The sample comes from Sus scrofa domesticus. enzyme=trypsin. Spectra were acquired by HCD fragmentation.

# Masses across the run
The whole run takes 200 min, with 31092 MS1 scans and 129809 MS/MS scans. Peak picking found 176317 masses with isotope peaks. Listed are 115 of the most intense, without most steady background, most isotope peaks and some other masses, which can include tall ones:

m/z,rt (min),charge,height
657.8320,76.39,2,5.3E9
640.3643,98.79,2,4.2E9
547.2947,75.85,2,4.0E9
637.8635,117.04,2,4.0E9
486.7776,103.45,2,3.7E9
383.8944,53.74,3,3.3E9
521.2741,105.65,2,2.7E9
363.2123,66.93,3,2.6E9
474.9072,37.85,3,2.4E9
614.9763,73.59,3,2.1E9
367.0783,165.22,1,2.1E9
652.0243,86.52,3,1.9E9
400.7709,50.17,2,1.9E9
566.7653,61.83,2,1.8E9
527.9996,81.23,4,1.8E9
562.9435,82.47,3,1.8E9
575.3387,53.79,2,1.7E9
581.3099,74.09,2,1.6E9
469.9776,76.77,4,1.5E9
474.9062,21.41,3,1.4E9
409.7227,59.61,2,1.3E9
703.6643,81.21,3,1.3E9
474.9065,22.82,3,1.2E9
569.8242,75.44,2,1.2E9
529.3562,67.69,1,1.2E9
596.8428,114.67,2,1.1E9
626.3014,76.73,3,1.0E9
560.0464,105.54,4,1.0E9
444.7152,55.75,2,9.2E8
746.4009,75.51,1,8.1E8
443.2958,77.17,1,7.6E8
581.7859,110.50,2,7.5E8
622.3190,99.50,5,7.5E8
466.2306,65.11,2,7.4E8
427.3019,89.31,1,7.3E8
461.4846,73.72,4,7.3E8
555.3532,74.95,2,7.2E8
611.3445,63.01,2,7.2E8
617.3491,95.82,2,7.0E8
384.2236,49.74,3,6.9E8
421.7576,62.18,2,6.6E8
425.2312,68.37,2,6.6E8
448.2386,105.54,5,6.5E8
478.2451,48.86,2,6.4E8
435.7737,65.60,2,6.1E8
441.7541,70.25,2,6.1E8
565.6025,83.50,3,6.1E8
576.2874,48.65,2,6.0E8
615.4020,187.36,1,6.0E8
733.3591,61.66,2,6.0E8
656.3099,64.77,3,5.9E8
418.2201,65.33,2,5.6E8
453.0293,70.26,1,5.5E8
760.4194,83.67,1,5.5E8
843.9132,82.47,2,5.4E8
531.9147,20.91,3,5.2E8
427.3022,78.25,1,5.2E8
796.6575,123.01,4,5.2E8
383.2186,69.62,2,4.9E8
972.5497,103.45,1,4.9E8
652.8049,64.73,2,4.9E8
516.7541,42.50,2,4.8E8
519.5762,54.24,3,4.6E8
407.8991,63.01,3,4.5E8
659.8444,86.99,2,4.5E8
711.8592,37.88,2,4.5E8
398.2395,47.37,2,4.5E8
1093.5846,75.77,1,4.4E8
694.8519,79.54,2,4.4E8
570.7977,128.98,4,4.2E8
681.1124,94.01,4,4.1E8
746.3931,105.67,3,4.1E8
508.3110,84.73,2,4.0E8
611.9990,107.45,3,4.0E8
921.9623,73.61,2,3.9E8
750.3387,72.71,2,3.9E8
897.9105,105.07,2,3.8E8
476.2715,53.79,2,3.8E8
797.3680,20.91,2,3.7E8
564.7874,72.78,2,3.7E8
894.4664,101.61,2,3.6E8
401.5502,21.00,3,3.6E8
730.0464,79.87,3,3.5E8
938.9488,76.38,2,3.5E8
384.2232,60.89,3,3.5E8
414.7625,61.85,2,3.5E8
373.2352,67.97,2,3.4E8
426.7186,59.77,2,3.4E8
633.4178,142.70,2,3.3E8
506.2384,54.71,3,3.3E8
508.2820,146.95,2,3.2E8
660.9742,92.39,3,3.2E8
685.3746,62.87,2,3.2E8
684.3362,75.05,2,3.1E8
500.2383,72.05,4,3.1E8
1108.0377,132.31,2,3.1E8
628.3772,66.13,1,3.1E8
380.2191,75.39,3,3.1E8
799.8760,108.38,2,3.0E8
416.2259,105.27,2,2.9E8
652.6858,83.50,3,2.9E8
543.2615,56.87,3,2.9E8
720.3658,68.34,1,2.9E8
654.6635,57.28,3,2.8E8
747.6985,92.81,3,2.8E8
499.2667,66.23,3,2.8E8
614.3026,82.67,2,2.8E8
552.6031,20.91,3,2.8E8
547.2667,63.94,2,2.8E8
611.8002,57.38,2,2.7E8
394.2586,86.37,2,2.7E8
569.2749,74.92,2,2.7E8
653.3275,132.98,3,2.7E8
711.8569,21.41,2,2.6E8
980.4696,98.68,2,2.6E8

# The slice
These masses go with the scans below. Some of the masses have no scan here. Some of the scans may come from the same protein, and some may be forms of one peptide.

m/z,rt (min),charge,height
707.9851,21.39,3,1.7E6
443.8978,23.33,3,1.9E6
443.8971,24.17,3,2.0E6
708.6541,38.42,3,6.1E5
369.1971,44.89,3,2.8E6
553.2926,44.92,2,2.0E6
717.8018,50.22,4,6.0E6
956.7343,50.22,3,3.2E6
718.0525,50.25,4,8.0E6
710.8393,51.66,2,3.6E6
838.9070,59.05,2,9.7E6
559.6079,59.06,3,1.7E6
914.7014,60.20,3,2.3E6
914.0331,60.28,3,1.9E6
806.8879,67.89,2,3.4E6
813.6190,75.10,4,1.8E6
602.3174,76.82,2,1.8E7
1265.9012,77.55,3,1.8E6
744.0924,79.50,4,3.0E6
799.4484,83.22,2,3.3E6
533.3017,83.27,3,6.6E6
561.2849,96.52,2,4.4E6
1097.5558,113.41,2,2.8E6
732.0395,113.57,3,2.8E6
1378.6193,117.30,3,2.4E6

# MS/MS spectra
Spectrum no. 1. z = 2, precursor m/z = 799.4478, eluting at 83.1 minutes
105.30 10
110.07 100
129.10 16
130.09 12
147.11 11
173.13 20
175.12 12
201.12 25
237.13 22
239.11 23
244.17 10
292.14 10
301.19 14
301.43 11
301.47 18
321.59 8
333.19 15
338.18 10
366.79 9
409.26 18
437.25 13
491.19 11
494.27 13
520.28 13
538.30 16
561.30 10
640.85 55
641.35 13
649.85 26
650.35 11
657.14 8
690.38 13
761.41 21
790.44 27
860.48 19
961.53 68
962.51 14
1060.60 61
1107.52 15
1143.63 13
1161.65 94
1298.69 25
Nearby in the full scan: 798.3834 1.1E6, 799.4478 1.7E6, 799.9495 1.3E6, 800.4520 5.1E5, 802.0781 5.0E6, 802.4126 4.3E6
Ion assignments:
175.12 y(1) +R
333.19 y(3) +GT
561.30 y(5) +VE
761.41 y(7) +TV
860.48 y(8) +V
961.53 y(9) +T
1060.60 y(10) +V
1161.65 y(11) +T
1298.69 y(12) +H
649.85 y(12)++
201.12 b(2) +SL
437.25 b(4) +VH
538.30 b(5) +T
1143.63 y(11)-H2O
640.85 y(12)-H2O++
641.35 y(12)-NH3++
690.38 y(13)-H2O++
520.28 b(5)-H2O
173.13 a(2)
409.26 a(4)
790.44 precursor-H2O++
237.13 int VH
239.11 int HT
338.18 int VHT
110.07 imm. H
Putative IDs:
1. SLVHTVTVTVVEGTR (confidence 0.99)

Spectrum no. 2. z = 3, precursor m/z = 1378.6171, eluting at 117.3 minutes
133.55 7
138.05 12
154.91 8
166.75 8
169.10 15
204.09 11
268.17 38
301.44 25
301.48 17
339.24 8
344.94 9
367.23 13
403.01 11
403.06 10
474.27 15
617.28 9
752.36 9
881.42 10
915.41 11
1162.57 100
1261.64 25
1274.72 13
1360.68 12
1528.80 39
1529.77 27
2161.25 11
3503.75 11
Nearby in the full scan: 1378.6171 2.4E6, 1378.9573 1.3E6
Ion assignments:
474.27 y(4)
752.36 y(6) +YD
1162.57 y(10)
1261.64 y(11) +V
1528.80 y(14) +PAV
915.41 b(9)
169.10 int PA
268.17 int VPA
367.23 int VPAV
Putative IDs:
1. SDGKQEQAATEDTGPSEVN[Deamidated]EDDSDVPAVVPLAEYDAVER (confidence 0.40)
2. SDGKQEQAATEDTGPSEVNEDDSDVPAVVPLAEYDAVER picked at isotope +1 (confidence 0.15)
3. another sequence or form (confidence 0.45)

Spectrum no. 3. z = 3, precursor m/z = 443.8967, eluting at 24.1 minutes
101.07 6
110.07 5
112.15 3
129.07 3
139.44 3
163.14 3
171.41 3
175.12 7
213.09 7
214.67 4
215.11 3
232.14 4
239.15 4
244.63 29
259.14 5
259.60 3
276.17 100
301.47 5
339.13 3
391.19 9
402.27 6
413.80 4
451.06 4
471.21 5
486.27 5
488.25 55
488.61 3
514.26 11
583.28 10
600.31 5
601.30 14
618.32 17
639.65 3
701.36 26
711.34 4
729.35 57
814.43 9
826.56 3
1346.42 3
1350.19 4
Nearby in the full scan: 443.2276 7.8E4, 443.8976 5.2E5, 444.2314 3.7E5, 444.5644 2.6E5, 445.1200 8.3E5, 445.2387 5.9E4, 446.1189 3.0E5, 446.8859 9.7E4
Ion assignments:
175.12 y(1) +R
276.17 y(2) +T
391.19 y(3) +D
488.25 y(4) +P
244.63 y(4)++
514.26 b(4)
729.35 b(6) +SQ
259.14 y(2)-NH3
239.15 b(2)-NH3
583.28 b(5)-H2O
711.34 b(6)-H2O
486.27 a(4)
701.36 a(6)
213.09 int PD
101.07 imm. Q
Putative IDs:
1. VREESQLPDTR (confidence 0.99)

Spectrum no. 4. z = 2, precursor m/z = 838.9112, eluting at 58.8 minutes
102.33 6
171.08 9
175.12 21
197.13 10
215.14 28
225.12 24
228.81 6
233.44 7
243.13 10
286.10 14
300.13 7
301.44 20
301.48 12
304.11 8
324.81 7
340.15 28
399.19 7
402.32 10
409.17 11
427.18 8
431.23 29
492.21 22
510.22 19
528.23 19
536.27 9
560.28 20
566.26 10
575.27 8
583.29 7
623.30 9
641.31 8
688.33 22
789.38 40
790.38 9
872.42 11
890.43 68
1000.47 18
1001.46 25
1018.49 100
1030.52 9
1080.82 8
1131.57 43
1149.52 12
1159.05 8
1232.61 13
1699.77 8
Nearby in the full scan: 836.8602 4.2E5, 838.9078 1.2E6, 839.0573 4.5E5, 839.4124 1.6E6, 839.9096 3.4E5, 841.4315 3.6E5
Ion assignments:
175.12 y(1) +R
431.23 y(4) +GQA
560.28 y(5) +E
688.33 y(6) +Q
789.38 y(7) +T
890.43 y(8) +T
1018.49 y(9) +Q
1131.57 y(10) +I
1232.61 y(11) +T
243.13 b(2) +EL
872.42 y(8)-H2O
1000.47 y(9)-H2O
1001.46 y(9)-NH3
225.12 b(2)-H2O
340.15 b(3)-H2O
427.18 b(4)-H2O
528.23 b(5)-H2O
641.31 b(6)-H2O
215.14 a(2)
286.10 int DST-H2O
304.11 int DST
Putative IDs:
1. ELDSTIQTTQEGQAR (confidence 0.99)

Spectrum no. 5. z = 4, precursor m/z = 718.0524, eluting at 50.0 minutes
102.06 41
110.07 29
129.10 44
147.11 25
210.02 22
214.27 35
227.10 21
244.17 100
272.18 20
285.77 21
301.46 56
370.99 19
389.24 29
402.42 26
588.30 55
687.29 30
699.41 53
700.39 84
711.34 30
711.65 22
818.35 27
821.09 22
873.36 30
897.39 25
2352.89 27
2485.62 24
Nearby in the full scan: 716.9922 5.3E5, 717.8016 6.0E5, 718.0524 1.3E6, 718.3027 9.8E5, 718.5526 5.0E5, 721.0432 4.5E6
Ion assignments:
147.11 y(1) +K
244.17 y(2) +P
588.30 y(6)
897.39 y(18)++
687.29 b(7)
873.36 b(9) +GE
129.10 y(1)-H2O
227.10 b(2)-NH3
102.06 imm. E
110.07 imm. H
Putative IDs:
1. KDEGEGAGESDGAGDHPEPGQEMGDATPK picked at isotope +1 (confidence 0.60)
2. another sequence or form (confidence 0.40)

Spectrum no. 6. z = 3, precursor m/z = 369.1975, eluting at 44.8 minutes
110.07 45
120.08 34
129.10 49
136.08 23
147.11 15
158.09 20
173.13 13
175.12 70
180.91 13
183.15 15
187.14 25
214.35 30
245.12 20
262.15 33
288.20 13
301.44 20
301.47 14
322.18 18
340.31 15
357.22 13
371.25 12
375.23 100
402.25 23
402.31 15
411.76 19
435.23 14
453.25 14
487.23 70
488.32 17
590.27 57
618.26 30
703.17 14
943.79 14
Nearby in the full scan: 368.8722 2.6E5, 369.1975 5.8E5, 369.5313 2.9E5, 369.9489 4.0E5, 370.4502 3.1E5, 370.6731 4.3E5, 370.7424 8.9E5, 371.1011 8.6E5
Ion assignments:
175.12 y(1) +R
262.15 y(2) +S
375.23 y(3) +L
488.32 y(4) +L
487.23 b(4)
618.26 b(5) +M
158.09 y(1)-NH3
245.12 y(2)-NH3
357.22 y(3)-H2O
590.27 a(5)
Putative IDs:
1. ERSNMLLSR (confidence 0.99)

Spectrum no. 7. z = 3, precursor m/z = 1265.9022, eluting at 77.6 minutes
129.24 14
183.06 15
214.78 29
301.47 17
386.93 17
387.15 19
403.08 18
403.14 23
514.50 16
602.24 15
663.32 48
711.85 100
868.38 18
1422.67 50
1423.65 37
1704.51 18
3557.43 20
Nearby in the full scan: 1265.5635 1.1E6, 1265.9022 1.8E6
Ion assignments:
663.32 y(13)++
1422.67 y(14) +P
711.85 y(14)++
387.15 b(3) +EQE
1423.65 b(26)-NH3++
Putative IDs:
1. EQEPEKADAEETETTQEPSELPPPAEATESAPEAR picked at isotope +2 (confidence 0.45)
2. EQEPEKADAEETETTQ[Deamidated]EPSELPPPAEATESAPEAR picked at isotope +1 (confidence 0.15)
3. another sequence or form (confidence 0.40)

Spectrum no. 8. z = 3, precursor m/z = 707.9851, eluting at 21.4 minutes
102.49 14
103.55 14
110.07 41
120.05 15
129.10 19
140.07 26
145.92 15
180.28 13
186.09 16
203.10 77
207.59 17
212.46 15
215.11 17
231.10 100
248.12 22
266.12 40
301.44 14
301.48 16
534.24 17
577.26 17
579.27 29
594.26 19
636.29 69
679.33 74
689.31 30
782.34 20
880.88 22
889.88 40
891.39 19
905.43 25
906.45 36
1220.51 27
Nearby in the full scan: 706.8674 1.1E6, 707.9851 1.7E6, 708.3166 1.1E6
Ion assignments:
203.10 y(3)++ +EEK
577.26 y(5) +DG
891.39 y(8) +GKE
1220.51 y(11) +AEE
782.34 y(15)++
889.88 y(17)++ +SQ
231.10 b(2) +TE
129.10 y(1)-H2O
880.88 y(17)-H2O++
Putative IDs:
1. TEISQSGQAAEEGKEDGEEK (confidence 0.90)

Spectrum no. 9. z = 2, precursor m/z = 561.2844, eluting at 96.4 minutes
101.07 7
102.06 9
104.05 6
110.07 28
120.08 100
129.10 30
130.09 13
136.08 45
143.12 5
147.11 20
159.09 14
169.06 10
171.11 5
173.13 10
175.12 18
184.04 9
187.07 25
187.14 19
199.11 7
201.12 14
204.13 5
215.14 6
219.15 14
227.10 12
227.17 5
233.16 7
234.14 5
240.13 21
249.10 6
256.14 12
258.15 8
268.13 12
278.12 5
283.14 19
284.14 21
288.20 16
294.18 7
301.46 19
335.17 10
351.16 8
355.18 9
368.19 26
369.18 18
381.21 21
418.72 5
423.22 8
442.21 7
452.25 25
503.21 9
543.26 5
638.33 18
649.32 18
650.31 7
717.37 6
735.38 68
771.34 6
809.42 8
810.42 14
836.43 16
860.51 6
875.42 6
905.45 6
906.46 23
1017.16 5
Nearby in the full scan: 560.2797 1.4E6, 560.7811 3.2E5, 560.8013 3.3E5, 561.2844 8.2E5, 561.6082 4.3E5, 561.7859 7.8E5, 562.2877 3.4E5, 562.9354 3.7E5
Ion assignments:
147.11 y(1) +K
294.18 y(2) +F
381.21 y(3) +S
452.25 y(4) +A
638.33 y(5) +W
735.38 y(6) +P
368.19 y(6)++
836.43 y(7) +T
418.72 y(7)++
187.07 b(2) +EG
129.10 y(1)-H2O
130.09 y(1)-NH3
717.37 y(6)-H2O
169.06 b(2)-H2O
268.13 b(3)-H2O
369.18 b(4)-H2O
102.06 a(1)
258.15 a(3)
171.11 int TP-CO
173.13 int VT-CO
199.11 int TP
201.12 int VT
256.14 int PW-CO
284.14 int PW
355.18 int PWA
442.21 int PWAS
120.08 imm. F
159.09 imm. W
Putative IDs:
1. EGVTPWASFK (confidence 0.99)

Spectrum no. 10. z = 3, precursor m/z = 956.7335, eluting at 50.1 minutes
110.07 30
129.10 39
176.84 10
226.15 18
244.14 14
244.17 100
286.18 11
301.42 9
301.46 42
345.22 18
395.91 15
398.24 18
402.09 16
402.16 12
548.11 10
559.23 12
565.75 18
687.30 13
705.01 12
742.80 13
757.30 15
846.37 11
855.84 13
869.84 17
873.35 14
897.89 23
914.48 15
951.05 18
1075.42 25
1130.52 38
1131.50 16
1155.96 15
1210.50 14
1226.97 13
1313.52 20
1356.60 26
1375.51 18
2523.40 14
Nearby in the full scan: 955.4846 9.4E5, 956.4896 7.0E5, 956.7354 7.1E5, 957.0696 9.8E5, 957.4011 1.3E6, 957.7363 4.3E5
Ion assignments:
244.17 y(2) +PK
345.22 y(3) +T
1130.52 y(11)
565.75 y(11)++
1356.60 y(13) +PE
559.23 b(5)
687.30 b(7) +GA
873.35 b(9) +GE
1075.42 b(11) +SD
1375.51 b(15)
869.84 b(18)++ +HPE
1226.97 b(25)++
129.10 y(1)-H2O
226.15 y(2)-H2O
398.24 y(4)-H2O
951.05 precursor-NH3+++
110.07 imm. H
Putative IDs:
1. KDEGEGAGESDGAGDHPEPGQEMGDATPK (confidence 0.90)

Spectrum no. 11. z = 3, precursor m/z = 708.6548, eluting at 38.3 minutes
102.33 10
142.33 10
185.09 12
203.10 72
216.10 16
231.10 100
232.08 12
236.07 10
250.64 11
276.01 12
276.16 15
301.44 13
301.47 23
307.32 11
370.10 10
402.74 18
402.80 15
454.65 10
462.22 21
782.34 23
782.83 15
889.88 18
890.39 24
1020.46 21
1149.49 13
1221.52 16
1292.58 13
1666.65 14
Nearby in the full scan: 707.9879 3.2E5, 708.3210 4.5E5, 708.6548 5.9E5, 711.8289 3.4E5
Ion assignments:
276.16 y(2) +EK
203.10 y(3)++ +E
462.22 y(4) +G
1020.46 y(9)
1149.49 y(10) +E
782.34 y(15)++
889.88 y(17)++ +SQ
231.10 b(2) +TE
216.10 int SQ
890.39 y(17)++ isotope
Putative IDs:
1. TEISQSGQAAEEGKEDGEEK picked at isotope +2 (confidence 0.90)

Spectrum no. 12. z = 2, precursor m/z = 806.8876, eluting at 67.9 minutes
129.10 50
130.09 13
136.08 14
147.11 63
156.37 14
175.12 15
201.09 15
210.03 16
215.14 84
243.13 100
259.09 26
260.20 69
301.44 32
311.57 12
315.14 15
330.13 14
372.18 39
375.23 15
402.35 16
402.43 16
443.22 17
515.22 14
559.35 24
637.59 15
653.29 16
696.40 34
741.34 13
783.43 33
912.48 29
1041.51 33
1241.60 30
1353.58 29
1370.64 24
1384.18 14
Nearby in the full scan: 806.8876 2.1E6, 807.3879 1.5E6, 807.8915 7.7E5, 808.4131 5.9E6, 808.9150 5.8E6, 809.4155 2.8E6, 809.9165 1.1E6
Ion assignments:
147.11 y(1) +K
260.20 y(2) +L
375.23 y(3) +D
559.35 y(5) +AL
696.40 y(6) +H
783.43 y(7) +S
912.48 y(8) +E
1041.51 y(9) +E
1241.60 y(11) +AE
1370.64 y(12) +E
243.13 b(2) +LE
372.18 b(3) +E
443.22 b(4) +A
1353.58 b(12)
129.10 y(1)-H2O
130.09 y(1)-NH3
741.34 y(13)-H2O++
215.14 a(2)
201.09 int EA
259.09 int EE
330.13 int EEA
Putative IDs:
1. LEEAEEESHALDLK (confidence 0.99)

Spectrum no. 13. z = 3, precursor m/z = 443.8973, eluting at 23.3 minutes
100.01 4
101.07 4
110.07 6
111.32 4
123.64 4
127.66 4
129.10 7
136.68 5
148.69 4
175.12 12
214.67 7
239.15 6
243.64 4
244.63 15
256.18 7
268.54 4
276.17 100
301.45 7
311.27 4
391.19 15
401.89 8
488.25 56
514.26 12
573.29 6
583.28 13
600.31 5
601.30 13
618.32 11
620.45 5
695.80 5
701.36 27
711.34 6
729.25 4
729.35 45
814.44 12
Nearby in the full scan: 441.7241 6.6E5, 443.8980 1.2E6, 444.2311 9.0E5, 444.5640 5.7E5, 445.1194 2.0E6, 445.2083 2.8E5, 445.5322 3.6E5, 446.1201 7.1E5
Same precursor as scan 3. The peaks in common include that scan's b(4), b(6), y(1), y(2), y(3), y(4) and y(4)++.
Ion assignments:
175.12 y(1) +R
276.17 y(2) +T
391.19 y(3) +D
488.25 y(4) +P
244.63 y(4)++
256.18 b(2) +VR
514.26 b(4) +EE
601.30 b(5) +S
729.35 b(6) +Q
239.15 b(2)-NH3
583.28 b(5)-H2O
711.34 b(6)-H2O
701.36 a(6)
101.07 imm. Q
Putative IDs:
1. VREESQLPDTR (confidence 0.99)

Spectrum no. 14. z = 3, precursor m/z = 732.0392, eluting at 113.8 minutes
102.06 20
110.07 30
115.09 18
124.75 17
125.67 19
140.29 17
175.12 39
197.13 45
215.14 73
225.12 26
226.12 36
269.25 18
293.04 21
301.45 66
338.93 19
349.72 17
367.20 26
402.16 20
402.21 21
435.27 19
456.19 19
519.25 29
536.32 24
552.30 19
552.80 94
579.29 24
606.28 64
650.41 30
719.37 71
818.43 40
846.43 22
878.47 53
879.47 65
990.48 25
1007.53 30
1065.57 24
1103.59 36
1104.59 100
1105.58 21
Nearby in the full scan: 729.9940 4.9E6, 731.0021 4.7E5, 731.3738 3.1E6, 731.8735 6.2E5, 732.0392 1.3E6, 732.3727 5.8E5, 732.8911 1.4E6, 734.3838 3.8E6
Ion assignments:
175.12 y(1) +R
519.25 y(4) +SQE
606.28 y(5) +S
719.37 y(6) +L
818.43 y(7) +V
367.20 b(4)
846.43 b(9)
102.06 imm. E
Putative IDs:
1. APPTPPEGVVTEAEVLSSQER picked at isotope +1 (confidence 0.90)

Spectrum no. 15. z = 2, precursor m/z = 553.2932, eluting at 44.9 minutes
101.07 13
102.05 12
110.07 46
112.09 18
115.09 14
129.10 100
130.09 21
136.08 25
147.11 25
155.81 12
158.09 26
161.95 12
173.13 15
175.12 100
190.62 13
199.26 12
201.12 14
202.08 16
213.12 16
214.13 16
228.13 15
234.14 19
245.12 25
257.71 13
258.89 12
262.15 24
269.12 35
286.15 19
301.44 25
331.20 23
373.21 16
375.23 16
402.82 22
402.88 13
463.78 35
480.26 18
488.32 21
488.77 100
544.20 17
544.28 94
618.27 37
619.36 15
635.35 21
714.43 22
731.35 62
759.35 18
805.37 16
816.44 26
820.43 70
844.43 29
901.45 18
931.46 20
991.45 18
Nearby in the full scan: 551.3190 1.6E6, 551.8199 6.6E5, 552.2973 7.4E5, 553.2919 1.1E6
The same neutral mass as scan 6, at another charge and at about the same time. The peaks in common include scan 6's b(5), y(1), y(2), y(3) and y(4).
Ion assignments:
175.12 y(1) +R
262.15 y(2) +S
375.23 y(3) +L
488.32 y(4) +L
619.36 y(5) +M
820.43 y(7) +SN
488.77 y(8)++ +R
286.15 b(2) +ER
618.27 b(5) +SNM
731.35 b(6) +L
844.43 b(7) +L
931.46 b(8) +S
158.09 y(1)-NH3
245.12 y(2)-NH3
480.26 y(8)-NH3++
269.12 b(2)-NH3
102.05 a(1)
816.44 a(7)
544.28 precursor-H2O++
173.13 int LS-CO
201.12 int LS
202.08 int SN
112.09 imm. R-NH3
Putative IDs:
1. ERSNMLLSR (confidence 0.99)

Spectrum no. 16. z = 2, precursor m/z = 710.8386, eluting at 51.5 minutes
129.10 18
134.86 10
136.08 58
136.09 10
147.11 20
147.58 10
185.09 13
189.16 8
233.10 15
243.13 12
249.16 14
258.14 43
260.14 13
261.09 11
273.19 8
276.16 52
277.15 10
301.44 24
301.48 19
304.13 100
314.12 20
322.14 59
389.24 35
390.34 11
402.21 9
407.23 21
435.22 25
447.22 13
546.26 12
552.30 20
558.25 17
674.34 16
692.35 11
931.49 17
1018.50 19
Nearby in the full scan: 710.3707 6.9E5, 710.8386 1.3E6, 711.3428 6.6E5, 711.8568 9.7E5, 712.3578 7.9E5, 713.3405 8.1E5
Ion assignments:
147.11 y(1) +K
447.22 y(4) +DNA
674.34 y(6) +VQ
931.49 y(9) +SAV
1018.50 y(10) +S
261.09 b(2) +EM
129.10 y(1)-H2O
558.25 y(5)-NH3
314.12 b(3)-H2O
233.10 a(2)
304.13 a(3)
258.14 int SAV
Putative IDs:
1. EMAASSAVVQDNAK (confidence 0.90)

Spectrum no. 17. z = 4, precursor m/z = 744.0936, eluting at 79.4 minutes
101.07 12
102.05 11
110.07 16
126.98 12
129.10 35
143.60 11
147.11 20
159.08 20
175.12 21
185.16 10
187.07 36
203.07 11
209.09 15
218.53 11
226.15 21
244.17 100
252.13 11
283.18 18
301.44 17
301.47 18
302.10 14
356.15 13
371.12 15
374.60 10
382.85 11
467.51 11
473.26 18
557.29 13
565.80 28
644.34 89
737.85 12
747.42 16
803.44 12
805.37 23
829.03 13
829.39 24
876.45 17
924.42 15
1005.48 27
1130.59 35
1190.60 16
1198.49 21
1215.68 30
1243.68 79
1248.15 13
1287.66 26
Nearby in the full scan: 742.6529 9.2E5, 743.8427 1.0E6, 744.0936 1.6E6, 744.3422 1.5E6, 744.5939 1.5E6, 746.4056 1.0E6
Ion assignments:
175.12 y(1) +R
747.42 y(6)
876.45 y(7) +E
1005.48 y(8) +E
1190.60 y(10) +GK
1287.66 y(11) +P
644.34 y(11)++
805.37 y(23)+++
187.07 b(2) +GE
302.10 b(3) +D
371.12 b(4)-H2O
159.08 a(2)
283.18 int PGK
102.05 imm. E
110.07 imm. H
Putative IDs:
1. GEDSVAGSGVEHSASDAEPGKEESWVSIR picked at isotope +1 (confidence 0.90)

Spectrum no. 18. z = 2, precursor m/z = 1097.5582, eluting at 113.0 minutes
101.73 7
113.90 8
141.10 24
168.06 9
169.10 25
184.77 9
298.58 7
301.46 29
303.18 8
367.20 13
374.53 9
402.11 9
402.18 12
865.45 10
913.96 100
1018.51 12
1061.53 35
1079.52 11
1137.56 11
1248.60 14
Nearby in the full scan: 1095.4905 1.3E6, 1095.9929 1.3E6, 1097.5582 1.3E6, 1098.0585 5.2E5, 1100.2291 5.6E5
Ion assignments:
1018.51 y(9)
1248.60 y(11) +TE
865.45 y(16)++
913.96 y(17)++ +P
1061.53 y(20)++ +PPT
169.10 b(2) +AP
367.20 b(4) +PT
141.10 a(2)
Putative IDs:
1. APPTPPEGVVTEAEVLSSQER picked at isotope +1 (confidence 0.90)

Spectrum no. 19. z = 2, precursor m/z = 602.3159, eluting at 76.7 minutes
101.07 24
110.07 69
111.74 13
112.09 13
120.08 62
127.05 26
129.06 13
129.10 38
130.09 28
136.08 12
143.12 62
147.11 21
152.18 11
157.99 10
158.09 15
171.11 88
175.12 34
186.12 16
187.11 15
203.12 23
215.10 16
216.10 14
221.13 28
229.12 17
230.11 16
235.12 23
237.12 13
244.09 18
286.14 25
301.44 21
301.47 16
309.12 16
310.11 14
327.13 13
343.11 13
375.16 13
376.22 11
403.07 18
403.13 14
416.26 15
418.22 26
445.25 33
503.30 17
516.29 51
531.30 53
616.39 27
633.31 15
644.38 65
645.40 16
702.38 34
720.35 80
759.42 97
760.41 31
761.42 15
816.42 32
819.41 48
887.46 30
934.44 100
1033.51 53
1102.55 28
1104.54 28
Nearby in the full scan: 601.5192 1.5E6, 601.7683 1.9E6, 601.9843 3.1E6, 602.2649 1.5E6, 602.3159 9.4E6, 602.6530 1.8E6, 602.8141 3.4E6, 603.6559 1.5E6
Ion assignments:
175.12 y(1) +R
633.31 y(5)
720.35 y(6) +S
819.41 y(7) +V
934.44 y(8) +D
1033.51 y(9) +V
1104.54 y(10) +A
171.11 b(2) +VA
158.09 y(1)-NH3
143.12 a(2)
112.09 imm. R-NH3
Putative IDs:
1. VAVDVSEELSR (confidence 0.99)

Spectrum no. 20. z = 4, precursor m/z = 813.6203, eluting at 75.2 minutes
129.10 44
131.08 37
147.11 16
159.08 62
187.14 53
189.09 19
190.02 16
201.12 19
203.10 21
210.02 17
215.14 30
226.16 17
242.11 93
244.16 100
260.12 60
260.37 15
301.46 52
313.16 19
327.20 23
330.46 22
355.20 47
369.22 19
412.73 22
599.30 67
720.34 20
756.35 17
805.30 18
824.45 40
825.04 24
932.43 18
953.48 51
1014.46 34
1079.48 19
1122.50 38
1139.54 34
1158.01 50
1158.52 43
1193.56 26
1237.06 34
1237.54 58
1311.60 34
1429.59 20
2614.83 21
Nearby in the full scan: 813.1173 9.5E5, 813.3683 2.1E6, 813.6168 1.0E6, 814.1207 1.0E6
Ion assignments:
147.11 y(1) +K
244.16 y(2) +P
599.30 y(5) +PEE
824.45 y(7) +PK
412.73 y(7)++
953.48 y(8) +E
1139.54 y(10) +GE
1311.60 y(12) +GN[Deamidated]
720.34 y(13)++ +K
1014.46 y(18)++
1122.50 y(20)++ +SE
1158.01 y(21)++ +A
1237.06 y(23)++ +SA
825.04 y(23)+++
159.08 b(2) +SA
260.12 b(3) +T
129.10 y(1)-H2O
1237.54 y(11)-NH3
242.11 b(3)-H2O
355.20 b(4)-H2O
131.08 a(2)
187.14 int TL-CO
189.09 int ST
201.12 int LS
215.14 int TL
Putative IDs:
1. SATLSSTESAASEMQEEAKGN[Deamidated]GEEPKPEEPK picked at isotope +2 (confidence 0.90)

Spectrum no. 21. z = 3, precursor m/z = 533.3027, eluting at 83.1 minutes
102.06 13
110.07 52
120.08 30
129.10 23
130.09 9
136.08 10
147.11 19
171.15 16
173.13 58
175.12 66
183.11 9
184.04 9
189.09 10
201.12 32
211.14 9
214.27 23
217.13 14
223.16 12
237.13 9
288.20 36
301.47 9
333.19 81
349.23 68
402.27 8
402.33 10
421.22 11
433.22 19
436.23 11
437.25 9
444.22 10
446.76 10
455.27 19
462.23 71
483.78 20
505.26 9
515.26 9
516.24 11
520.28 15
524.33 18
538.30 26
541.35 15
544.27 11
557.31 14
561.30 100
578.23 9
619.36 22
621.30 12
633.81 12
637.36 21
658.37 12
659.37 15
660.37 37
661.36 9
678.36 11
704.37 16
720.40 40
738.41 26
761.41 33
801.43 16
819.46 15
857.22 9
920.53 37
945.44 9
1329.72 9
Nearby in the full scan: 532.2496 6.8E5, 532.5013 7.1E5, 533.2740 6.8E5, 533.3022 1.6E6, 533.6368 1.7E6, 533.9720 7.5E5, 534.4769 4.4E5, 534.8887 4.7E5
The same neutral mass as scan 1, in a different charge state and at about the same time. Shared peaks include that scan's b(2), b(4), b(5), y(1), y(3), y(5) and y(7).
Ion assignments:
175.12 y(1) +R
333.19 y(3) +GT
462.23 y(4) +E
561.30 y(5) +V
660.37 y(6) +V
761.41 y(7) +T
201.12 b(2) +SL
437.25 b(4) +VH
538.30 b(5) +T
637.36 b(6) +V
738.41 b(7) +T
444.22 y(4)-H2O
544.27 y(5)-NH3
183.11 b(2)-H2O
520.28 b(5)-H2O
619.36 b(6)-H2O
720.40 b(7)-H2O
819.46 b(8)-H2O
920.53 b(9)-H2O
173.13 a(2)
237.13 int VH
102.06 imm. E
110.07 imm. H
Putative IDs:
1. SLVHTVTVTVVEGTR (confidence 0.99)

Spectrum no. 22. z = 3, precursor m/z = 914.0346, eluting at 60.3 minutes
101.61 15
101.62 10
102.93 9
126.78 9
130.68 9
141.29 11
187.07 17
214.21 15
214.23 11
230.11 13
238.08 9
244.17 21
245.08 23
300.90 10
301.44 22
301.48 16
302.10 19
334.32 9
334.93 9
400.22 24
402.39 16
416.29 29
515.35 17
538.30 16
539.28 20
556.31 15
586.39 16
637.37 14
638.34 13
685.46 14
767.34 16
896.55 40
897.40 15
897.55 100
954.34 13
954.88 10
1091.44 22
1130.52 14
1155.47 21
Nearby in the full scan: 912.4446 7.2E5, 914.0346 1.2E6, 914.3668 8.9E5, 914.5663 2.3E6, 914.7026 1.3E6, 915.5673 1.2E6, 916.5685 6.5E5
Ion assignments:
244.17 y(2) +PK
1130.52 y(11)
897.40 y(18)++
1091.44 y(22)++
1155.47 y(24)++ +GA
245.08 b(2) +DE
302.10 b(3) +G
Putative IDs:
1. DEGEGAGESDGAGDHPEPGQEMGDATPK (confidence 0.90)

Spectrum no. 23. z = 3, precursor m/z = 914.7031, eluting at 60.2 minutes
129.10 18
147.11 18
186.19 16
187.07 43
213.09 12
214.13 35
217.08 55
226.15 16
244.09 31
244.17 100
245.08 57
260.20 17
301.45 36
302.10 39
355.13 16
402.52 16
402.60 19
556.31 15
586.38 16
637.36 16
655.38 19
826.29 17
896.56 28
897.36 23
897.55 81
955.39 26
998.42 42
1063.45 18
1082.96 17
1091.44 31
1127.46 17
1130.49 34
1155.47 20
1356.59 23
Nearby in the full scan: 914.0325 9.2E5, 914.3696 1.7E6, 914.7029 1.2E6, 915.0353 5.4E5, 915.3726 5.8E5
Ion assignments:
147.11 y(1) +K
244.17 y(2) +P
1356.59 y(13)
998.42 y(20)++
1091.44 y(22)++ +GE
1155.47 y(24)++ +GA
245.08 b(2) +DE
302.10 b(3) +G
129.10 y(1)-H2O
226.15 y(2)-H2O
217.08 a(2)
187.07 int EG
244.09 int GEG
Putative IDs:
1. DEGEGAGESDGAGDHPEPGQEMGDATPK picked at isotope +2 (confidence 0.90)

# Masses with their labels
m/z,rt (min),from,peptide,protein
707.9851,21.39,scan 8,TEISQSGQAAEEGKEDGEEK,AKAP12
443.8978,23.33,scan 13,VREESQLPDTR,AKAP12
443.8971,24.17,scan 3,VREESQLPDTR,AKAP12
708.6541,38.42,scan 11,TEISQSGQAAEEGKEDGEEK picked at isotope +2,AKAP12
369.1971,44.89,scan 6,ERSNMLLSR,NIPSNAP2
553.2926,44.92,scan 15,ERSNMLLSR,NIPSNAP2
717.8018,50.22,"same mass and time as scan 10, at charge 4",KDEGEGAGESDGAGDHPEPGQEMGDATPK,AKAP12
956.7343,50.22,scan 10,KDEGEGAGESDGAGDHPEPGQEMGDATPK,AKAP12
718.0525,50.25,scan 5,KDEGEGAGESDGAGDHPEPGQEMGDATPK picked at isotope +1 (uncertain),"AKAP12, if the peptide is right"
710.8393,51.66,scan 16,EMAASSAVVQDNAK,AKAP12
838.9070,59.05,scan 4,ELDSTIQTTQEGQAR,AKAP12
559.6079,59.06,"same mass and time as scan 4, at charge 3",ELDSTIQTTQEGQAR,AKAP12
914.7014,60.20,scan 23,DEGEGAGESDGAGDHPEPGQEMGDATPK picked at isotope +2,AKAP12
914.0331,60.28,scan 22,DEGEGAGESDGAGDHPEPGQEMGDATPK,AKAP12
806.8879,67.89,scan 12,LEEAEEESHALDLK,AKAP12
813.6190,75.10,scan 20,SATLSSTESAASEMQEEAKGN[Deamidated]GEEPKPEEPK picked at isotope +2,AKAP12
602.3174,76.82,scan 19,VAVDVSEELSR,AKAP12
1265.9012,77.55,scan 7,EQEPEKADAEETETTQEPSELPPPAEATESAPEAR picked at isotope +2 (only a guess),"a variant or close relative of AKAP12, if the peptide is right"
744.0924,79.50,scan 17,GEDSVAGSGVEHSASDAEPGKEESWVSIR picked at isotope +1,AKAP12
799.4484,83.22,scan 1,SLVHTVTVTVVEGTR,AKAP12
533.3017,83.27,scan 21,SLVHTVTVTVVEGTR,AKAP12
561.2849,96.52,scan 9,EGVTPWASFK,AKAP12
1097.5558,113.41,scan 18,APPTPPEGVVTEAEVLSSQER picked at isotope +1,AKAP12
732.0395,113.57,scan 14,APPTPPEGVVTEAEVLSSQER picked at isotope +1,AKAP12
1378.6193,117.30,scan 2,SDGKQEQAATEDTGPSEVN[Deamidated]EDDSDVPAVVPLAEYDAVER (only a guess),"AKAP12, if the peptide is right"

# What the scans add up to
- Scans 1, 3, 4, 8, 9, 10, 11, 12, 13, 14, 16, 17, 18, 19, 20, 21, 22 and 23: 13 peptides of A-kinase anchoring protein 12 (AKAP12, A0A8D1J5A3). These scans cover residues 108-121, 188-216, 238-257, 454-474, 571-580, 606-636, 746-774, 842-867, 1015-1040 and 1045-1058 of its 1737 residues. Scans 2, 5 and 7 may belong here too.